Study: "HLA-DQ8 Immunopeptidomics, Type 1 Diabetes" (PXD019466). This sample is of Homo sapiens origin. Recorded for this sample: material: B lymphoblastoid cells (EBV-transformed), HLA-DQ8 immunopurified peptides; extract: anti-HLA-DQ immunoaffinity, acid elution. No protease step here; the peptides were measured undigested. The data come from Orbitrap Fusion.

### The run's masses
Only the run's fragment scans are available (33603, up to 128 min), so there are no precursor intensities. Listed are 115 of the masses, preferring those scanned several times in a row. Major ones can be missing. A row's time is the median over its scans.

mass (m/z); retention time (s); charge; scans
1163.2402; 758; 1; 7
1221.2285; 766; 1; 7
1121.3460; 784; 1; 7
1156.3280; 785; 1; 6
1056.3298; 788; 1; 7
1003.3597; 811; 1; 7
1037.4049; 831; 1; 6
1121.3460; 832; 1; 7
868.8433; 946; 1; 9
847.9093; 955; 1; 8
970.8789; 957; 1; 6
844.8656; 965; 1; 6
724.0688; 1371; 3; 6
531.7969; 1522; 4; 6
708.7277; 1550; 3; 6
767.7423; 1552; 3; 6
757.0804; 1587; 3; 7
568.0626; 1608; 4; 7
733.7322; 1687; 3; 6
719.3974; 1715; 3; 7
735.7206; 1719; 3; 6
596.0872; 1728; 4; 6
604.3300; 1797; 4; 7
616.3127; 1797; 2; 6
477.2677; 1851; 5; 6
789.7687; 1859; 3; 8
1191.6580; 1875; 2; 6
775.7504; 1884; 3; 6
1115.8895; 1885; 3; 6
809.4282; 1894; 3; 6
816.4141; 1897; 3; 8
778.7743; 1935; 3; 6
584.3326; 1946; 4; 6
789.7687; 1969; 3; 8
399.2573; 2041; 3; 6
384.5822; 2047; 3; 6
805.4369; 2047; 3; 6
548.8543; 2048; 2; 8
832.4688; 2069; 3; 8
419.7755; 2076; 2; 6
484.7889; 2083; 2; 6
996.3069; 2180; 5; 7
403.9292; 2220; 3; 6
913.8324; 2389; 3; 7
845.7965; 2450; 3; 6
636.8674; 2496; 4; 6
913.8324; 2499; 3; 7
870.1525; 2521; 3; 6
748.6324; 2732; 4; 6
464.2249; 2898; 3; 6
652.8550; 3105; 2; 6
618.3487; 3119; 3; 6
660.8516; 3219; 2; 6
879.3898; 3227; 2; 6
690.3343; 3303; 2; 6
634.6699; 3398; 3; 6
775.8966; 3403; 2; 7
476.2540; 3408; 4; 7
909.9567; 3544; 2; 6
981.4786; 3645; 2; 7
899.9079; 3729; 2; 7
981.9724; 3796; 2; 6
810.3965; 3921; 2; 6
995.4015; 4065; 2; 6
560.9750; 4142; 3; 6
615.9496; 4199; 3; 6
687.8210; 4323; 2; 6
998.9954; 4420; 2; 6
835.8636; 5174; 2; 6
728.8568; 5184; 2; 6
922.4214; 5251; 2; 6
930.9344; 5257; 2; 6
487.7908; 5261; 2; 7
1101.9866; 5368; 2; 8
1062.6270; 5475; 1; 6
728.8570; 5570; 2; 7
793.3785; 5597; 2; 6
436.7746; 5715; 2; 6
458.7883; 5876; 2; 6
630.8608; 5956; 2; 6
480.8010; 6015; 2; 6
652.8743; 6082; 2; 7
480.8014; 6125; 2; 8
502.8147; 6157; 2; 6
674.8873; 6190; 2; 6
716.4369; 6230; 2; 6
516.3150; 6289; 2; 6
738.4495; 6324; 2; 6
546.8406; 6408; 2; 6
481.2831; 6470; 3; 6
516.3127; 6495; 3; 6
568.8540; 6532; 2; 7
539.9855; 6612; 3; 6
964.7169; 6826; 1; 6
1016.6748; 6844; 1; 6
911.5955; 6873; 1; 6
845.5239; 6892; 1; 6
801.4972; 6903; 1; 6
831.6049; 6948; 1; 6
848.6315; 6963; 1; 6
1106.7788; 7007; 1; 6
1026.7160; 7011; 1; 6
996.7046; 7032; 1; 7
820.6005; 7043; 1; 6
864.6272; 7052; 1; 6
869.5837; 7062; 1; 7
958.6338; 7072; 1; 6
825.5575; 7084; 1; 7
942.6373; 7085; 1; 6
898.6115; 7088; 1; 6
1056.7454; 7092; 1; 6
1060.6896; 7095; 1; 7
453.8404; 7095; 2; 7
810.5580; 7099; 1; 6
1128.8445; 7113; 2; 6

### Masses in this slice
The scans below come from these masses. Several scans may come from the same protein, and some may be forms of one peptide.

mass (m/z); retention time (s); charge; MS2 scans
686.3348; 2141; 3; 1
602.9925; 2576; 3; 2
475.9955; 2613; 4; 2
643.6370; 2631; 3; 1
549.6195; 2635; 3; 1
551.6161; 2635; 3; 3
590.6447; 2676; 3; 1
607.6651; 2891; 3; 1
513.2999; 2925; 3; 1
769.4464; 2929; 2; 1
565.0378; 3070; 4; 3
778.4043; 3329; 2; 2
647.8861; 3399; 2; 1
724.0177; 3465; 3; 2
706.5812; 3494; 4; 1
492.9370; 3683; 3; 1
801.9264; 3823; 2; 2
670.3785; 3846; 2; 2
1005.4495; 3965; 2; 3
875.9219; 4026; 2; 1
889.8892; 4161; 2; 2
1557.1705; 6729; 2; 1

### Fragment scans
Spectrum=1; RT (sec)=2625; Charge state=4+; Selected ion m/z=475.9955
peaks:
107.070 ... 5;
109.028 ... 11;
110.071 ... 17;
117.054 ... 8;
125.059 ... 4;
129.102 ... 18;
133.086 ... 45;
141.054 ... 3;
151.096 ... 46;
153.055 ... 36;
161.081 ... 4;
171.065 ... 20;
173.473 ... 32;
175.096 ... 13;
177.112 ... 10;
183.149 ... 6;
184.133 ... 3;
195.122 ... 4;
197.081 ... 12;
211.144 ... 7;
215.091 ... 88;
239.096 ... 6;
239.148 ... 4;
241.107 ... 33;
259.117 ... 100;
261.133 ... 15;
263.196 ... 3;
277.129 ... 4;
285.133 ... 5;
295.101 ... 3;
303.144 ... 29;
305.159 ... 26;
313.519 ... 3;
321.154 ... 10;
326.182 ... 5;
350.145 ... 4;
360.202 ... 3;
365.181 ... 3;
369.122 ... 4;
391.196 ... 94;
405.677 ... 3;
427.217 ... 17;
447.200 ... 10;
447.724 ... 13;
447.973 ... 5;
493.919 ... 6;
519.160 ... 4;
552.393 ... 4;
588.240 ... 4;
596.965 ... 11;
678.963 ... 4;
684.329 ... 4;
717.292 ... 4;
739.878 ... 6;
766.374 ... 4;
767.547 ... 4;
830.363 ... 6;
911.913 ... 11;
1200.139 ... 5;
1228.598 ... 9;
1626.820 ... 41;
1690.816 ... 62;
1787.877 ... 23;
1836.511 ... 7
Ion assignments: 326.182: y3 +GHL, 588.240: y5 +M[Oxidation]D, 717.292: y6 +E, 830.363: y7 +L, 1228.598: y11, 739.878: y13++ +HL, 1690.816: y15 +PD, 1787.877: y16 +P, 447.724: y16++++, 211.144: b2 +LP, 350.145: y6-H2O++, 766.374: y7-CH4SO, 1626.820: y15-CH4SO, 183.149: a2, 110.071: immonium H, 447.973: y16++++ isotope
Ranked matches:
- LPPDHLNGVKLEM[Oxidation]DGHL	90%
From: 45 kDa calcium-binding protein (SDF4, Q9BRK5)

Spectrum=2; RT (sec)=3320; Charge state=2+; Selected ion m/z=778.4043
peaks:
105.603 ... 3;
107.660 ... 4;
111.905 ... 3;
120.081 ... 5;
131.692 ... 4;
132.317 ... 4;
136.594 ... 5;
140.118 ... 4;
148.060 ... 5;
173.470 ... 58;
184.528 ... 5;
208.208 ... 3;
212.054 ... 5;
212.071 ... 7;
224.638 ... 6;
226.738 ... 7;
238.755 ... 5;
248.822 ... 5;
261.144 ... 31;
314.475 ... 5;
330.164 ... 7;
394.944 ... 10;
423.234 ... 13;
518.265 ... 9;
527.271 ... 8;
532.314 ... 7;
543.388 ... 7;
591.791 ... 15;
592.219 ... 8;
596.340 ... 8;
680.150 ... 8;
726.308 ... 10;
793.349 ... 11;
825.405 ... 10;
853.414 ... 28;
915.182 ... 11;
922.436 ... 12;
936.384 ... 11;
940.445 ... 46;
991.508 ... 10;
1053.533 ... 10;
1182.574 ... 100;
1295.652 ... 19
Ion assignments: 148.060: y1 +E, 261.144: y2 +L, 423.234: b4, 853.414: b10, 940.445: b11 +S, 1053.533: b12 +L, 527.271: b12++, 1182.574: b13 +E, 591.791: b13++, 1295.652: b14 +L, 922.436: b11-H2O, 518.265: b12-H2O++, 330.164: int SLE
Ranked matches:
- VSHVSTGGGASLELLE	90%
From: Phosphoglycerate kinase 1 (PGK1, P00558) (or a close relative)

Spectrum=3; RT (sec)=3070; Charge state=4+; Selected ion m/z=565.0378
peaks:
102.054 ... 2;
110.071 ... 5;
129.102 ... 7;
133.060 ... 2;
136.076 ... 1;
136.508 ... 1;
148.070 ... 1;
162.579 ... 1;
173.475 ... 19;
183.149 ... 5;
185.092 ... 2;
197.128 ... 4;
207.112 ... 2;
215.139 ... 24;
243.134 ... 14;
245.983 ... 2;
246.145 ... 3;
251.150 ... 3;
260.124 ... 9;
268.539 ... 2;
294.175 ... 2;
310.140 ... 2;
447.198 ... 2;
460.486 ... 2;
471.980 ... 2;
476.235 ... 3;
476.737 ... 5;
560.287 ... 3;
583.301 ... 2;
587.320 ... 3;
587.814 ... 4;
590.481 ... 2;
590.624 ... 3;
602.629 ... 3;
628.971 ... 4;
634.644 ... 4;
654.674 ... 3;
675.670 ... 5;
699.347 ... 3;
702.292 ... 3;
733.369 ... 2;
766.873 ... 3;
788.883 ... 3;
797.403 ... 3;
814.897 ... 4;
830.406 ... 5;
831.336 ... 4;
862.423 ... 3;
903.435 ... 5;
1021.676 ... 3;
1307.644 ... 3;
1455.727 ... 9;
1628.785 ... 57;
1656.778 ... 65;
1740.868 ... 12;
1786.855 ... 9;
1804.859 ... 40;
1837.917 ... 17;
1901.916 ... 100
Ion assignments: 133.060: y1 +N, 246.145: y2 +L, 702.292: y6, 831.336: y7 +E, 1455.727: y13, 1804.859: y16 +PDH, 1901.916: y17 +P, 634.644: y17+++, 476.235: y17++++, 243.134: b2 +EI, 1740.868: y16-CH4SO, 1786.855: y16-H2O, 1837.917: y17-CH4SO, 102.054: a1, 215.139: a2, 251.150: int HL, 310.140: int PPD, 447.198: int PPDH, 110.071: immonium H
Ranked matches:
- EILPPDHLNGVKLEM[Oxidation]DGHLN	90%
From: 45 kDa calcium-binding protein (SDF4, Q9BRK5)

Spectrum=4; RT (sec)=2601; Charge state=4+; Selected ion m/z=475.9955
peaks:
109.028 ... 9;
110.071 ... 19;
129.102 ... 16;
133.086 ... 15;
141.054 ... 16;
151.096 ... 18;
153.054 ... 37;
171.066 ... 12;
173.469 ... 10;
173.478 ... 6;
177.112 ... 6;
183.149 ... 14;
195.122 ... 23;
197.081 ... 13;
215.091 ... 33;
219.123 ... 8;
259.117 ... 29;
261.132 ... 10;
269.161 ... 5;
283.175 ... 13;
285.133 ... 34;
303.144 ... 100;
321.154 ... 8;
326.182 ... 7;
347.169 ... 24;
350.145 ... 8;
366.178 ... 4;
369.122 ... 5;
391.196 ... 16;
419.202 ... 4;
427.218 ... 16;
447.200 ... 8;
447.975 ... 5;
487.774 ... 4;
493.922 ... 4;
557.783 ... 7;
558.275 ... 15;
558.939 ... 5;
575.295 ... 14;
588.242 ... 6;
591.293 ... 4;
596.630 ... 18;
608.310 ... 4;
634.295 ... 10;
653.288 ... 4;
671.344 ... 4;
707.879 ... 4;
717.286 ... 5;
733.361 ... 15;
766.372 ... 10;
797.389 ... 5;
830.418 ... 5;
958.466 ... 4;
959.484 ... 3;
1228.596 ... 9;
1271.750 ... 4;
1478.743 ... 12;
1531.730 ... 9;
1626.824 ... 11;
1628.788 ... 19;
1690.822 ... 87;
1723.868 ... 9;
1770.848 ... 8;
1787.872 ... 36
Same precursor as scan 1 and at about the same time. Shared peaks include that scan's y3, y5, y6, y11, y15 and y16.
Ion assignments: 269.161: y2 +HL, 326.182: y3 +G, 588.242: y5 +M[Oxidation]D, 717.286: y6 +E, 958.466: y8 +KL, 557.783: y10++ +GV, 1228.596: y11 +N, 671.344: y12++ +L, 1478.743: y13 +H, 797.389: y14++ +D, 1690.822: y15 +P, 1787.872: y16 +P, 596.630: y16+++, 653.288: y6-CH4SO, 350.145: y6-H2O++, 766.372: y7-CH4SO, 1626.824: y15-CH4SO, 1723.868: y16-CH4SO, 1770.848: y16-NH3, 183.149: a2, 366.178: int DHL, 447.200: int PPDH, 634.295: int PDHLNG, 110.071: immonium H
Ranked matches:
- LPPDHLNGVKLEM[Oxidation]DGHL	99%
From: 45 kDa calcium-binding protein (SDF4, Q9BRK5)

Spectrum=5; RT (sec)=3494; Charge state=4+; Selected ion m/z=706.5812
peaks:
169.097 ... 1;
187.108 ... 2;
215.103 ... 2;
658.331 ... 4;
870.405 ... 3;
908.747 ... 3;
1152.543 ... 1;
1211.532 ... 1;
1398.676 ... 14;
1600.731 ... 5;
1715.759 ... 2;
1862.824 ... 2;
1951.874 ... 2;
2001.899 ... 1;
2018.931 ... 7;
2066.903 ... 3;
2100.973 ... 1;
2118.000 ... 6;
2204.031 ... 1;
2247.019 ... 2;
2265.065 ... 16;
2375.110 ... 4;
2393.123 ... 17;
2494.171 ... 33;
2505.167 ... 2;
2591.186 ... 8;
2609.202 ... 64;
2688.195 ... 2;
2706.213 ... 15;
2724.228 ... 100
Ion assignments: 1152.543: y10, 2375.110: y20, 2609.202: y22 +SF, 2724.228: y23 +D, 215.103: b2 +VD, 2706.213: b23, 2591.186: y22-H2O, 2688.195: b23-H2O, 187.108: a2
Ranked matches:
- VDSFTQFTQKM[Oxidation]LDNFYNFASSFAV	60%
From: Protein Hikeshi (HIKESHI, Q53FT3), if the peptide is right

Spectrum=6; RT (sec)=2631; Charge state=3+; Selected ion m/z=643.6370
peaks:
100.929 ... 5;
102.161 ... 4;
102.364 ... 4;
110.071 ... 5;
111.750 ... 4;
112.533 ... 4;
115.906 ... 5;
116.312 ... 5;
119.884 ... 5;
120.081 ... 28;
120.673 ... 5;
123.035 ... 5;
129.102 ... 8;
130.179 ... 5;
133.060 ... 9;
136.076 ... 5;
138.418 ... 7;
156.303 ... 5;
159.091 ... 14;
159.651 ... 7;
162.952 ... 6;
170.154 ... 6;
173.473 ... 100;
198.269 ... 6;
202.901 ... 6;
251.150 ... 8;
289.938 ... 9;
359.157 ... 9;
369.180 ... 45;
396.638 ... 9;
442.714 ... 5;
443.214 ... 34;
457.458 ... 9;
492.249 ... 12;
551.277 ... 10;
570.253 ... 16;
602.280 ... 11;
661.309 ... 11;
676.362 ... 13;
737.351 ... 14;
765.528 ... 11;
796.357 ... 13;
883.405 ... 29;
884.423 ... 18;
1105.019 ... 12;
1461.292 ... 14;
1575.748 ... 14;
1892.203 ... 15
Ion assignments: 133.060: y1 +N, 359.157: y3 +PE, 602.280: y5 +KD, 251.150: b2 +HL, 551.277: b4 +HY, 737.351: b5 +W, 369.180: b5++, 884.423: b6 +F, 442.714: b6++, 492.249: b7++ +V, 110.071: immonium H, 120.081: immonium F, 136.076: immonium Y, 159.091: immonium W
Ranked matches:
- HLHYWFVESQKDPEN	99%
From: Lysosomal protective protein (CTSA, P10619)

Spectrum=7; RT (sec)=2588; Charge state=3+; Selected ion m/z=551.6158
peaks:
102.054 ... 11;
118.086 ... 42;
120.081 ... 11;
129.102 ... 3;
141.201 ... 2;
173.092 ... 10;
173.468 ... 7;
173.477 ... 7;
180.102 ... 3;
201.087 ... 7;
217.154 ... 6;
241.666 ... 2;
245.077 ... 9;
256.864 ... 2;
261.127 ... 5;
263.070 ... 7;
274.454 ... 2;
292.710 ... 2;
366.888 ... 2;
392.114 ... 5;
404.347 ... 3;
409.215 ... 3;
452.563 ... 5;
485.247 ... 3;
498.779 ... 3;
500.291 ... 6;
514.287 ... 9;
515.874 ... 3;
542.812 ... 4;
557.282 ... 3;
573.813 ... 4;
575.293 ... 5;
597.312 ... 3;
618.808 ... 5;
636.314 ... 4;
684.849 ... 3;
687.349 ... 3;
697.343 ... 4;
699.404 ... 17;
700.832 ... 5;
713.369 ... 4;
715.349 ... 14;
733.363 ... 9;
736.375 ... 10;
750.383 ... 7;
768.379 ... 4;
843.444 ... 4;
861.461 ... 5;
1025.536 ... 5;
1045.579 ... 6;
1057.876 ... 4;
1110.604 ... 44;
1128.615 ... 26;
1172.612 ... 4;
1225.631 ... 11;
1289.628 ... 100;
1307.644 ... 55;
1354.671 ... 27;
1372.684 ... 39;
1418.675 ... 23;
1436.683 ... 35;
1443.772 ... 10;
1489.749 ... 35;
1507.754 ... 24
Ion assignments: 118.086: y1 +V, 217.154: y2 +V, 201.087: b2 +EA, 575.293: b5 +FAR, 733.363: b7 +GT, 861.461: b8 +K, 1045.579: b10 +AL, 1307.644: b12 +M[Oxidation]D, 1436.683: b13 +E, 768.379: b14++ +V, 557.282: b5-H2O, 715.349: b7-H2O, 843.444: b8-H2O, 514.287: b10-H2O++, 1128.615: b11-CH4SO, 1289.628: b12-H2O, 1372.684: b13-CH4SO, 1418.675: b13-H2O, 102.054: a1, 173.092: a2, 245.077: int DE, 261.127: int LM[Oxidation], 263.070: int M[Oxidation]D, 392.114: int M[Oxidation]DE, 120.081: immonium F
Ranked matches:
- EAFARGTKALM[Oxidation]DEVV	99%
From: Phosphoglycerate kinase 1 (PGK1, P00558)

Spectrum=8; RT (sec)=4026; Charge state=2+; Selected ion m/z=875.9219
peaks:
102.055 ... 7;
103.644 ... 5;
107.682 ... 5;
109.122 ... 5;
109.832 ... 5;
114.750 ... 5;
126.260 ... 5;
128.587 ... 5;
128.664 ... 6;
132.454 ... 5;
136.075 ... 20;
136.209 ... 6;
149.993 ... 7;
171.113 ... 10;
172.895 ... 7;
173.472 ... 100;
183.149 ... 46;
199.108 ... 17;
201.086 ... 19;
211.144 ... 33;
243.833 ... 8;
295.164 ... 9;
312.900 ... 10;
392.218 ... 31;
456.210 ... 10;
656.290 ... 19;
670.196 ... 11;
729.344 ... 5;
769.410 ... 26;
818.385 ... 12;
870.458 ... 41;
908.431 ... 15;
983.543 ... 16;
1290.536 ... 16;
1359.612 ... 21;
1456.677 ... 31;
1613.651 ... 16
Ion assignments: 295.164: y2 +IY, 392.218: y3 +P, 199.108: b2 +TP, 456.210: b5 +EGA, 656.290: b7 +EA, 1359.612: b12, 1456.677: b13 +P, 171.113: a2, 102.055: immonium E, 136.075: immonium Y
Ranked matches:
- TPEGAEAKPWYEPIY	90%
From: Tumor necrosis factor (TNF, P01375)

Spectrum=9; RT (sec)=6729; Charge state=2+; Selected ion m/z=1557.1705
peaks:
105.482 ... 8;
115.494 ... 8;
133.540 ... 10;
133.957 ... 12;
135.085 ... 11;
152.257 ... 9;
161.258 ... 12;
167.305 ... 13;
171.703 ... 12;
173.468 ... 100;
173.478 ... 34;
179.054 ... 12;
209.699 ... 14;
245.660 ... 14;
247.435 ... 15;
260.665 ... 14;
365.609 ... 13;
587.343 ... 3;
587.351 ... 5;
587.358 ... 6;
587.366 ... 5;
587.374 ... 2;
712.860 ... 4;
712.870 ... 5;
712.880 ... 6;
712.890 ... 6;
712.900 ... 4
Ion assignments: no assignments
Ranked matches: no peptide assigned

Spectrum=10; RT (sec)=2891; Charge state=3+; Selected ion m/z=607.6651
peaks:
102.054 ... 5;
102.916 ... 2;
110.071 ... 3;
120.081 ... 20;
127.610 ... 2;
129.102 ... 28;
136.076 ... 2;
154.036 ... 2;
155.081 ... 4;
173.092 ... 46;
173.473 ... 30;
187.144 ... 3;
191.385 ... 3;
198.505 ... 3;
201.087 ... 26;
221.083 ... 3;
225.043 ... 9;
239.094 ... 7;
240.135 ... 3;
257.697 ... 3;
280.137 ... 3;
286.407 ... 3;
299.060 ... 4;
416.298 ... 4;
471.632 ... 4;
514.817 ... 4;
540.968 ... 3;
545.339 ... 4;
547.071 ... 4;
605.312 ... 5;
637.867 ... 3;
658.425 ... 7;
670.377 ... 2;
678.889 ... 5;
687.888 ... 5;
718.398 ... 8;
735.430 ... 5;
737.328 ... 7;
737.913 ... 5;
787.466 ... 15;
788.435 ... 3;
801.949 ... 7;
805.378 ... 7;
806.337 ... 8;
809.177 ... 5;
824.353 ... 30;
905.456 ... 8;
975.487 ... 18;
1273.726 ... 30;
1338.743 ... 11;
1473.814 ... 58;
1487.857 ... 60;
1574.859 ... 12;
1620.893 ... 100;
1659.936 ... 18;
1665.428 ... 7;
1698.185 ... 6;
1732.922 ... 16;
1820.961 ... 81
Ion assignments: 605.312: y5, 718.398: y6 +L, 1620.893: y14, 540.968: y14+++, 201.087: b2 +AE, 805.378: b7, 975.487: b9 +VA, 1473.814: b13, 1574.859: b14 +T, 801.949: y14-H2O++, 1732.922: y15-NH3, 173.092: a2, 102.054: immonium E, 120.081: immonium F
Ranked matches:
- AEFAERTVAKLEKTID	99%
From: Tropomyosin alpha-4 chain (TPM4, P67936)

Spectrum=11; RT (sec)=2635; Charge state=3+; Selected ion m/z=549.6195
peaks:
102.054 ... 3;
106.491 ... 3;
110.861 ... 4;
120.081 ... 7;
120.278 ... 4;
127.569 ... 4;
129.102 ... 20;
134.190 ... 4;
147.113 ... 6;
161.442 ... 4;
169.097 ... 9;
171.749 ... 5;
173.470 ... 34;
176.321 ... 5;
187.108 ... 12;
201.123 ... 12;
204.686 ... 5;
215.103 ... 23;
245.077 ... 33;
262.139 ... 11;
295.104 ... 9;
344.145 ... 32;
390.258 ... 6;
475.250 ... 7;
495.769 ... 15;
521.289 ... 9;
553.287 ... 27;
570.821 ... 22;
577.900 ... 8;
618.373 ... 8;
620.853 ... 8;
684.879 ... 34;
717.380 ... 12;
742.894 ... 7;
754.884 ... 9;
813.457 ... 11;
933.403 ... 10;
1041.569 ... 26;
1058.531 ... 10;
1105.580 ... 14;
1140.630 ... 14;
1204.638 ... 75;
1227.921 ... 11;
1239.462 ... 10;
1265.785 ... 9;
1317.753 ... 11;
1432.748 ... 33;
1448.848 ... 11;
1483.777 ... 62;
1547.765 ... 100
Ion assignments: 147.113: y1 +K, 262.139: y2 +D, 475.250: y4 +NV, 495.769: y8++, 1105.580: y9 +D, 553.287: y9++, 1204.638: y10 +V, 1432.748: y12 +EV, 1547.765: y13 +D, 215.103: b2 +VD, 344.145: b3 +E, 129.102: y1-H2O, 813.457: y7-CH4SO, 1041.569: y9-CH4SO, 521.289: y9-CH4SO++, 1140.630: y10-CH4SO, 1483.777: y13-CH4SO, 187.108: a2, 245.077: int DE, 102.054: immonium E
Ranked matches:
- VDEVVDIM[Oxidation]RVNVDK	99%
From: Vesicle-associated membrane protein 2 (VAMP2, P63027) (or a close relative)

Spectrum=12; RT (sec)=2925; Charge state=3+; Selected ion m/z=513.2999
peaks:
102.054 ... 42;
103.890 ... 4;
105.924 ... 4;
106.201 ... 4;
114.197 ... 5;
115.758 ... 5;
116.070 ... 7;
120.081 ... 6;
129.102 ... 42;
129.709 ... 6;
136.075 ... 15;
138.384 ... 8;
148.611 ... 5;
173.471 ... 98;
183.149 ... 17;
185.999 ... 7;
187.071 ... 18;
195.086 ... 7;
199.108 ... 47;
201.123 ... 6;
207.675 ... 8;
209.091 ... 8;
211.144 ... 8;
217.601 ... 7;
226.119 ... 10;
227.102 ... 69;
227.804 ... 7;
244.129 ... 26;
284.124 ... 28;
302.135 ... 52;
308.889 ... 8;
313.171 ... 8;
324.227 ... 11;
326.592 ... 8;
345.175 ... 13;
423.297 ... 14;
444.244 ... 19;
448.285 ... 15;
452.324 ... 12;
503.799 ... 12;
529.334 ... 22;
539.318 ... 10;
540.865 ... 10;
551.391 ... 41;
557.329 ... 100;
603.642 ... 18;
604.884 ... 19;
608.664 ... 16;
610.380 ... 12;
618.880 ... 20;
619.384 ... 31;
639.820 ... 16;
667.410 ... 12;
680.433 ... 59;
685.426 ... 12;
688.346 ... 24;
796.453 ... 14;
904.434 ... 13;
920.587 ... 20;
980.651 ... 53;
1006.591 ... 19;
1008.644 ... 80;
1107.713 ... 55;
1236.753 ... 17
Ion assignments: 302.135: y3 +PEG, 244.129: b2 +KD, 345.175: b3 +T, 444.244: b4 +V, 557.329: b5 +I, 685.426: b6 +K, 448.285: b8++ +PL, 1008.644: b9 +L, 1107.713: b10 +V, 1236.753: b11 +E, 618.880: b11++, 667.410: b12++ +P, 187.071: y2-H2O, 284.124: y3-H2O, 226.119: b2-H2O, 227.102: b2-NH3, 539.318: b5-H2O, 529.334: a5, 980.651: a9, 183.149: int PL-CO, 201.123: int TV, 211.144: int PL, 324.227: int PLL, 423.297: int PLLV, 452.324: int IKPL, 102.054: immonium E
Ranked matches:
- KDTVIKPLLVEPEG	99%
From: Alpha-2-macroglobulin (A2M, P01023)

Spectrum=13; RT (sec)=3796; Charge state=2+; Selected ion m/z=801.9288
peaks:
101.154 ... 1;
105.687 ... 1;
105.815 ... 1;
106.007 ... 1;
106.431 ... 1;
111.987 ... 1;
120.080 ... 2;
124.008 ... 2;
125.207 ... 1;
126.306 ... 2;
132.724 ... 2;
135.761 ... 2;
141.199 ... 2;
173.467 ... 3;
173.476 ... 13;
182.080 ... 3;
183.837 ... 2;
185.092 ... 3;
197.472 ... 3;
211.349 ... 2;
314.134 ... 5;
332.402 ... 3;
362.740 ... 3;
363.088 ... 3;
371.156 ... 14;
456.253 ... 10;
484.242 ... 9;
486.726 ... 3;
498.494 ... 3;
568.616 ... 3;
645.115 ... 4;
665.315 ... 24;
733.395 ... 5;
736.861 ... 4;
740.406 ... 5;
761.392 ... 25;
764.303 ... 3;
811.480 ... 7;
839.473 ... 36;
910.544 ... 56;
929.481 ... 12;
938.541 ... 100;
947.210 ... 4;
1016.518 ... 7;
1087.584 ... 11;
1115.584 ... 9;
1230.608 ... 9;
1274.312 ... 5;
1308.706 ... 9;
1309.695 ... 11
Ion assignments: 182.080: y1 +Y, 665.315: y6, 740.406: b6, 839.473: b7 +V, 938.541: b8 +V, 811.480: a7, 910.544: a8, 185.092: int PS, 314.134: int PSE, 371.156: int PSEG, 484.242: int PSEGL
Ranked matches:
- LRDNQLVVPSEGLY	90%
From: Tumor necrosis factor (TNF, P01375)

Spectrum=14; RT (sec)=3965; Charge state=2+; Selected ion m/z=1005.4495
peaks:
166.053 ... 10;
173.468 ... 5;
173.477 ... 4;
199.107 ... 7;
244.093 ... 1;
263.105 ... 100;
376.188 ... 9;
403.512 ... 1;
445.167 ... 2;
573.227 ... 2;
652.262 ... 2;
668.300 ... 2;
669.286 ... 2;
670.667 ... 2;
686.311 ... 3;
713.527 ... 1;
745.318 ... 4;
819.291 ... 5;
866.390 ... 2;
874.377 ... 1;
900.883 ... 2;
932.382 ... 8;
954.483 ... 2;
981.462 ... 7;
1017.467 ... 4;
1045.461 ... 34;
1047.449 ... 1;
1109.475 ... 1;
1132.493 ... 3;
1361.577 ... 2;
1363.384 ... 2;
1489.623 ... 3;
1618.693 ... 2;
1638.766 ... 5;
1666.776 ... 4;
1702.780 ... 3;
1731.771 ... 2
Ion assignments: 166.053: y1 +M[Oxidation], 263.105: y2 +P, 1045.461: b9, 1132.493: b10 +S, 199.107: y2-CH4SO, 1017.467: a9
Ranked matches:
- MYHPQPYGASQYLPNPM[Oxidation]	75%
From: Transcription cofactor vestigial-like protein 3 (VGLL3, A8MV65), if the peptide is right

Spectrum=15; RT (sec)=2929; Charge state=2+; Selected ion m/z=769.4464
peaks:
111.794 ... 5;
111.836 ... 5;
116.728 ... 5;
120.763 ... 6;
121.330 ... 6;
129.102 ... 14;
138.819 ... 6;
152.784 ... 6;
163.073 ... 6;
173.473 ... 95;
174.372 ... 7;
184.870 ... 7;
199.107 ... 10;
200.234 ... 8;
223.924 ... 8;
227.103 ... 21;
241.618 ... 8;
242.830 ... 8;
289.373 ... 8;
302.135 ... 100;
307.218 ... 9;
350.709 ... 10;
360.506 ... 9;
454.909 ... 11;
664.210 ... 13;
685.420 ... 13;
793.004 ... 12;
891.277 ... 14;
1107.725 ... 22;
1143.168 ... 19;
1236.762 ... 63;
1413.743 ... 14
The same neutral mass as scan 12, in a different charge state and at about the same time. Shared peaks include that scan's b6, b10, b11 and y3.
Ion assignments: 302.135: y3 +PEG, 685.420: b6, 1107.725: b10, 1236.762: b11 +E, 227.103: b2-NH3
Ranked matches:
- KDTVIKPLLVEPEG	60%
From: Alpha-2-macroglobulin (A2M, P01023), if the peptide is right

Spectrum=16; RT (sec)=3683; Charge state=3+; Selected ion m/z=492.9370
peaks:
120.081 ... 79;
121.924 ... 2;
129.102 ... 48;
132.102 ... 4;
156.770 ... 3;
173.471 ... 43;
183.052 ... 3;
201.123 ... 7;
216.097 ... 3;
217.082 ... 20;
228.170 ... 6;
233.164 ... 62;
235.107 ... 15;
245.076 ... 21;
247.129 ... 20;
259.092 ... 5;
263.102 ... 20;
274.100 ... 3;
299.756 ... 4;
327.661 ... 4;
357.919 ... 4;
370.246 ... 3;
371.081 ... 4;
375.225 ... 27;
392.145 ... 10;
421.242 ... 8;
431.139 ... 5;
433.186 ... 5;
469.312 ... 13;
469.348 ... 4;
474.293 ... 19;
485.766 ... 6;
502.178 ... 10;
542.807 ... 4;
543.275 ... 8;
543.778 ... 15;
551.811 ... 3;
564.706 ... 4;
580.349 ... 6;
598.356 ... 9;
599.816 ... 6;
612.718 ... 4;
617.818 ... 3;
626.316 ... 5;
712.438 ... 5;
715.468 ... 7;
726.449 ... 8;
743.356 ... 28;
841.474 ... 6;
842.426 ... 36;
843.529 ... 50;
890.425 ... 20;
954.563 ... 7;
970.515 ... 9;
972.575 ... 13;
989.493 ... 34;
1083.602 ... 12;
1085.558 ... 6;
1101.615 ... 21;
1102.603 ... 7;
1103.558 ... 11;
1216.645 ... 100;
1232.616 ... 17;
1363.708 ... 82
Ion assignments: 132.102: y1 +L, 247.129: y2 +D, 375.225: y3 +K, 474.293: y4 +V, 715.468: y6 +KI, 843.529: y8 +GA, 972.575: y9 +E, 1101.615: y10 +E, 1216.645: y11 +D, 1363.708: y12 +F, 890.425: b8, 954.563: y9-H2O, 1083.602: y10-H2O, 599.816: y11-H2O++, 1085.558: b10-NH3, 543.275: b10-NH3++, 233.164: a2, 217.082: int DE-CO, 228.170: int VK, 235.107: int FD-CO, 245.076: int DE, 259.092: int EE, 263.102: int FD, 370.246: int GAKI, 392.145: int FDE, 431.139: int DEEG, 469.348: int KIVK, 120.081: immonium F
Ranked matches:
- LFDEEGAKIVKDL	99%
From: Phosphoglycerate kinase 1 (PGK1, P00558) (or a close relative)

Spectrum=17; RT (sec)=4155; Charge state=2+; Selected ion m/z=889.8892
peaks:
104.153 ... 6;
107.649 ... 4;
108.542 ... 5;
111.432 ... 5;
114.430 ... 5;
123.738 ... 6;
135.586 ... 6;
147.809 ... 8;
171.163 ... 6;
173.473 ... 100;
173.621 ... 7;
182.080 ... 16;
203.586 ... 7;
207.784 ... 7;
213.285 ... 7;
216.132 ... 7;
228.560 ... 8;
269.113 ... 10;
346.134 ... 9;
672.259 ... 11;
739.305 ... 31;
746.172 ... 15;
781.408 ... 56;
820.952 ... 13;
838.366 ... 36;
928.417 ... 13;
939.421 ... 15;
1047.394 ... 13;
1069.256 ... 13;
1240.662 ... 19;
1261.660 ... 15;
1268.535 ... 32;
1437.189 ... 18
Ion assignments: 182.080: y1 +Y, 269.113: y2 +S, 739.305: b7, 838.366: b8 +V, 939.421: b9 +T, 1268.535: b12 +AEE
Ranked matches:
- DSNHDGIVTAEELESY	90%
From: 45 kDa calcium-binding protein (SDF4, Q9BRK5)

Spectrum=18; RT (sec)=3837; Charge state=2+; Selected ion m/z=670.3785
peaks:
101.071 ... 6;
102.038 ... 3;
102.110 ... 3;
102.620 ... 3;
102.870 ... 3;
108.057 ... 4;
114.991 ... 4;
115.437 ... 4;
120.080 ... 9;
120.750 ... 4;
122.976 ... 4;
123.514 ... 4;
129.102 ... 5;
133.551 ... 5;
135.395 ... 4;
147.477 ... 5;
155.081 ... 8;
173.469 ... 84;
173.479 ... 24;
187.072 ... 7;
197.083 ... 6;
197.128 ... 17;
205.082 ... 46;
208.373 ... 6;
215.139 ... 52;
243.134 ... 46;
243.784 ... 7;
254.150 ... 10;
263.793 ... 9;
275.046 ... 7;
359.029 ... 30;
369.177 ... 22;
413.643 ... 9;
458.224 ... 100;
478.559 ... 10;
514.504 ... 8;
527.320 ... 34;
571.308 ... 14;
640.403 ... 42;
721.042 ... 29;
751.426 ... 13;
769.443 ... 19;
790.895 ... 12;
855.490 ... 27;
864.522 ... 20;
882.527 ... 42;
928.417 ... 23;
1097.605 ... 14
Ion assignments: 205.082: y2 +DA, 458.224: y5 +PGV, 571.308: y6 +L, 855.490: y9 +GKV, 243.134: b2 +EL, 769.443: b7, 882.527: b8 +L, 187.072: y2-H2O, 751.426: b7-H2O, 864.522: b8-H2O, 215.139: a2, 155.081: int PG, 254.150: int PGV, 369.177: int PGVD
Ranked matches:
- ELLEGKVLPGVDA	90%
From: Phosphoglycerate kinase 1 (PGK1, P00558)

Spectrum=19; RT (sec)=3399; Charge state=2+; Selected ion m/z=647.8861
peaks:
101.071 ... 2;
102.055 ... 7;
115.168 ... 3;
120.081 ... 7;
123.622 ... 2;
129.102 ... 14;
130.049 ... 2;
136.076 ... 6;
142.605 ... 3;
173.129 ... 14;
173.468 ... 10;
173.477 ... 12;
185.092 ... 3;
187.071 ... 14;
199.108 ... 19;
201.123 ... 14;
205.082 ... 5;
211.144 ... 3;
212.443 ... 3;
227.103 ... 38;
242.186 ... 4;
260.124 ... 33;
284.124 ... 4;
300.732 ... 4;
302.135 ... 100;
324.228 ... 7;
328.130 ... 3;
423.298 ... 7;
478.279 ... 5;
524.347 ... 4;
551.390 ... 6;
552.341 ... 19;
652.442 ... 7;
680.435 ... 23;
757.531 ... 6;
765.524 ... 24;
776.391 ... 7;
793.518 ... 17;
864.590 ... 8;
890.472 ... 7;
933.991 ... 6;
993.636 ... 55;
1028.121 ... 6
Compared with scan 12, the neutral mass is about 243.12 Da lighter. Shared peaks include scan 12's y3. Shifted by that mass: scan 12's b4 to 201.123 (b2 here), b9 to 765.524 (b7 here), b10 to 864.590 (b8 here), b11 to 993.636 (b9 here).
Ion assignments: 205.082: y2 +EG, 302.135: y3 +P, 201.123: b2 +TV, 652.442: b6, 765.524: b7 +L, 864.590: b8 +V, 993.636: b9 +E, 187.071: y2-H2O, 284.124: y3-H2O, 173.129: a2, 199.108: int EP-CO, 211.144: int PL, 227.103: int EP, 242.186: int IK, 324.228: int PLL, 423.298: int PLLV, 552.341: int PLLVE, 102.055: immonium E
Ranked matches:
- TVIKPLLVEPEG	99%
From: Alpha-2-macroglobulin (A2M, P01023)

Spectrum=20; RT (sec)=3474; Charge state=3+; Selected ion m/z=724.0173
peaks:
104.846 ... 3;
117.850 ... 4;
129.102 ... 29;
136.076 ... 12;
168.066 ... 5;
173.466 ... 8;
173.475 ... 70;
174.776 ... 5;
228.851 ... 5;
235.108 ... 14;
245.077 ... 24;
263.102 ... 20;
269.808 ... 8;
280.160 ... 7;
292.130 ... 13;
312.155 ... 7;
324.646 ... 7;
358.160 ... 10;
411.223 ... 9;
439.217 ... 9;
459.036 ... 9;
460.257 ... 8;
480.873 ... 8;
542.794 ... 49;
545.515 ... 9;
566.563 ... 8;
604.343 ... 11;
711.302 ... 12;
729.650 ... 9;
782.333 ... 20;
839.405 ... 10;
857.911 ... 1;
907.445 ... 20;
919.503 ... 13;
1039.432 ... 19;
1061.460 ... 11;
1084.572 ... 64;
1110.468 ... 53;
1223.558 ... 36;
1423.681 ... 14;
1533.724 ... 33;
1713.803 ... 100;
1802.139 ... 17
Ion assignments: 711.302: y5, 782.333: y6 +A, 1039.432: y8 +EQ, 1110.468: y9 +A, 1223.558: y10 +L, 1713.803: y14, 245.077: b2 +ED, 358.160: b3 +L, 1533.724: y13-NH3, 439.217: b4-H2O, 292.130: int YQ, 136.076: immonium Y
Ranked matches:
- EDLVYQAKLAEQAERYDE	90%
From: 14-3-3 protein epsilon (YWHAE, P62258)

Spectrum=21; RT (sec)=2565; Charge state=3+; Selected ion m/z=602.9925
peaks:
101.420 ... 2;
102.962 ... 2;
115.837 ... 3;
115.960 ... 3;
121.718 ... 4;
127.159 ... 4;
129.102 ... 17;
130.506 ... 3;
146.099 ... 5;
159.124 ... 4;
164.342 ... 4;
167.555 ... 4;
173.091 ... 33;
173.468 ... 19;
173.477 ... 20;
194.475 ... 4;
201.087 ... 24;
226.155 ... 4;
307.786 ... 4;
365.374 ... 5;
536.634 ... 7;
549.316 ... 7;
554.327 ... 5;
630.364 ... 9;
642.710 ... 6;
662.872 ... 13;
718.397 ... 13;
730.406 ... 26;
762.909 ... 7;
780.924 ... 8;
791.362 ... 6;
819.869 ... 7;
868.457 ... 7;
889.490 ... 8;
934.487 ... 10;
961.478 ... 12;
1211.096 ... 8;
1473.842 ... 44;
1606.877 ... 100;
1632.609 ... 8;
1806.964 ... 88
Ion assignments: 718.397: y6, 630.364: y11++, 1606.877: y14 +FAE, 868.457: y15++ +E, 201.087: b2 +AE, 791.362: b7, 961.478: b9 +VA, 730.406: b13++, 780.924: b14++ +T, 173.091: a2, 1806.964: precursor
Ranked matches:
- AEFAERSVAKLEKTID	99%
From: Tropomyosin beta chain (TPM2, P07951) (or a close relative)

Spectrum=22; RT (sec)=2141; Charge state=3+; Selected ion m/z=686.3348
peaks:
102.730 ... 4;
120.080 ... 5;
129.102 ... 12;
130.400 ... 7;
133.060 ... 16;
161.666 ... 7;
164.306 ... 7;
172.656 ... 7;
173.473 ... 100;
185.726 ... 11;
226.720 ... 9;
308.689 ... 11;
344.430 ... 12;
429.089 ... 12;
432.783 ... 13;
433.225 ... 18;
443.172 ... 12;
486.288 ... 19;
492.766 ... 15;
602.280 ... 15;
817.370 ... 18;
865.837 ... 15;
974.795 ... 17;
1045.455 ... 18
Compared with scan 6, the neutral mass is about 128.09 Da heavier. Recurring here: scan 6's y1 and y5. Shifted by that mass, divided by the ion's charge: scan 6's b5++ to 433.225 (b6++ here).
Ion assignments: 133.060: y1 +N, 602.280: y5, 817.370: y7 +SQ, 433.225: b6++, 120.080: immonium F
Ranked matches:
- KHLHYWFVESQKDPEN	90%
From: Lysosomal protective protein (CTSA, P10619)

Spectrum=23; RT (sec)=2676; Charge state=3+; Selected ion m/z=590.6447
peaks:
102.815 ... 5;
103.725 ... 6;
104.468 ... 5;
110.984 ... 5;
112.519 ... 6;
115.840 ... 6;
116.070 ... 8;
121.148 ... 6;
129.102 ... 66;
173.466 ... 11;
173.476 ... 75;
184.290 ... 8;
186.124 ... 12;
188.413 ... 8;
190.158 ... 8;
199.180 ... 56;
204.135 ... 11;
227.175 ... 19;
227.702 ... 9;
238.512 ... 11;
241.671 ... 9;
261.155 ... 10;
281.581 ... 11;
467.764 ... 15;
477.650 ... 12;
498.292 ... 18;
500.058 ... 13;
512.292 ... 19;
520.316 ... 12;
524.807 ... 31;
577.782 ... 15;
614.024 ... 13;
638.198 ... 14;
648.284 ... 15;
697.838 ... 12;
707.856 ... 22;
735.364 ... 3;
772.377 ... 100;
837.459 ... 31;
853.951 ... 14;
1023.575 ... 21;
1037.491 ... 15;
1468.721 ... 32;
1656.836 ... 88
Ion assignments: 204.135: y2 +KG, 261.155: y3 +G, 648.284: y6 +EEE, 707.856: y12++, 772.377: y13++ +E, 1656.836: y14 +L, 227.175: b2 +LL, 1023.575: b8, 512.292: b8++, 186.124: y2-H2O, 199.180: a2
Ranked matches:
- LLENLRFHVEEEGKG	99%
From: Phosphoglycerate kinase 1 (PGK1, P00558) (or a close relative)

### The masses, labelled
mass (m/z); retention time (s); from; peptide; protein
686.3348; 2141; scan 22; KHLHYWFVESQKDPEN; CTSA
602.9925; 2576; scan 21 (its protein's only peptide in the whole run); AEFAERSVAKLEKTID; TPM2 (or a close relative) (rests on one peptide)
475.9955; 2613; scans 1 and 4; LPPDHLNGVKLEM[Oxidation]DGHL; SDF4
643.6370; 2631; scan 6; HLHYWFVESQKDPEN; CTSA
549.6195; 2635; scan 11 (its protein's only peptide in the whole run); VDEVVDIM[Oxidation]RVNVDK; VAMP2 (or a close relative) (rests on one peptide)
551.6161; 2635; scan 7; EAFARGTKALM[Oxidation]DEVV; PGK1
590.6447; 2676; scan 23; LLENLRFHVEEEGKG; PGK1 (or a close relative)
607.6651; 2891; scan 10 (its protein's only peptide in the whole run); AEFAERTVAKLEKTID; TPM4 (rests on one peptide)
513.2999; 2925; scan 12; KDTVIKPLLVEPEG; A2M
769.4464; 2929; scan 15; KDTVIKPLLVEPEG (uncertain); A2M, if the peptide is right
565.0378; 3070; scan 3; EILPPDHLNGVKLEM[Oxidation]DGHLN; SDF4
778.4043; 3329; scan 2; VSHVSTGGGASLELLE; PGK1 (or a close relative)
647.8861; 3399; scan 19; TVIKPLLVEPEG; A2M
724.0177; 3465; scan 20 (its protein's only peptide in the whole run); EDLVYQAKLAEQAERYDE; YWHAE (rests on one peptide)
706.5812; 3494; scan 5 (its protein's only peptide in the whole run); VDSFTQFTQKM[Oxidation]LDNFYNFASSFAV (uncertain); HIKESHI, if the peptide is right (rests on one peptide)
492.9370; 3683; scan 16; LFDEEGAKIVKDL; PGK1 (or a close relative)
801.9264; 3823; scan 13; LRDNQLVVPSEGLY; TNF
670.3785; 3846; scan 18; ELLEGKVLPGVDA; PGK1
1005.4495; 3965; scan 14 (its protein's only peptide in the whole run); MYHPQPYGASQYLPNPM[Oxidation] (uncertain); VGLL3, if the peptide is right (rests on one peptide)
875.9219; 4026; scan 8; TPEGAEAKPWYEPIY; TNF
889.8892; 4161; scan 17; DSNHDGIVTAEELESY; SDF4
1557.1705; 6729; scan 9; unassigned; -

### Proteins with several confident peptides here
- Scans 1, 3, 4 and 17: 3 peptides of 45 kDa calcium-binding protein (SDF4, Q9BRK5). These scans cover residues 55-74 and 291-306 of its 362 residues.
- Scans 2, 7, 16, 18 and 23: 5 peptides of Phosphoglycerate kinase 1 (PGK1, P00558). These scans cover residues 118-132, 257-269, 346-360 and 389-413 of its 417 residues. 3 of the peptides could also come from a close relative.
- Scans 6 and 22: 2 peptides of Lysosomal protective protein (CTSA, P10619). These scans cover residues 60-75 of its 480 residues.
- Scans 8 and 13: 2 peptides of Tumor necrosis factor (TNF, P01375). These scans cover residues 119-132 and 181-195 of its 233 residues.
- Scans 12 and 19: 2 peptides of Alpha-2-macroglobulin (A2M, P01023). These scans cover residues 896-909 of its 1474 residues. Scan 15 may belong here too.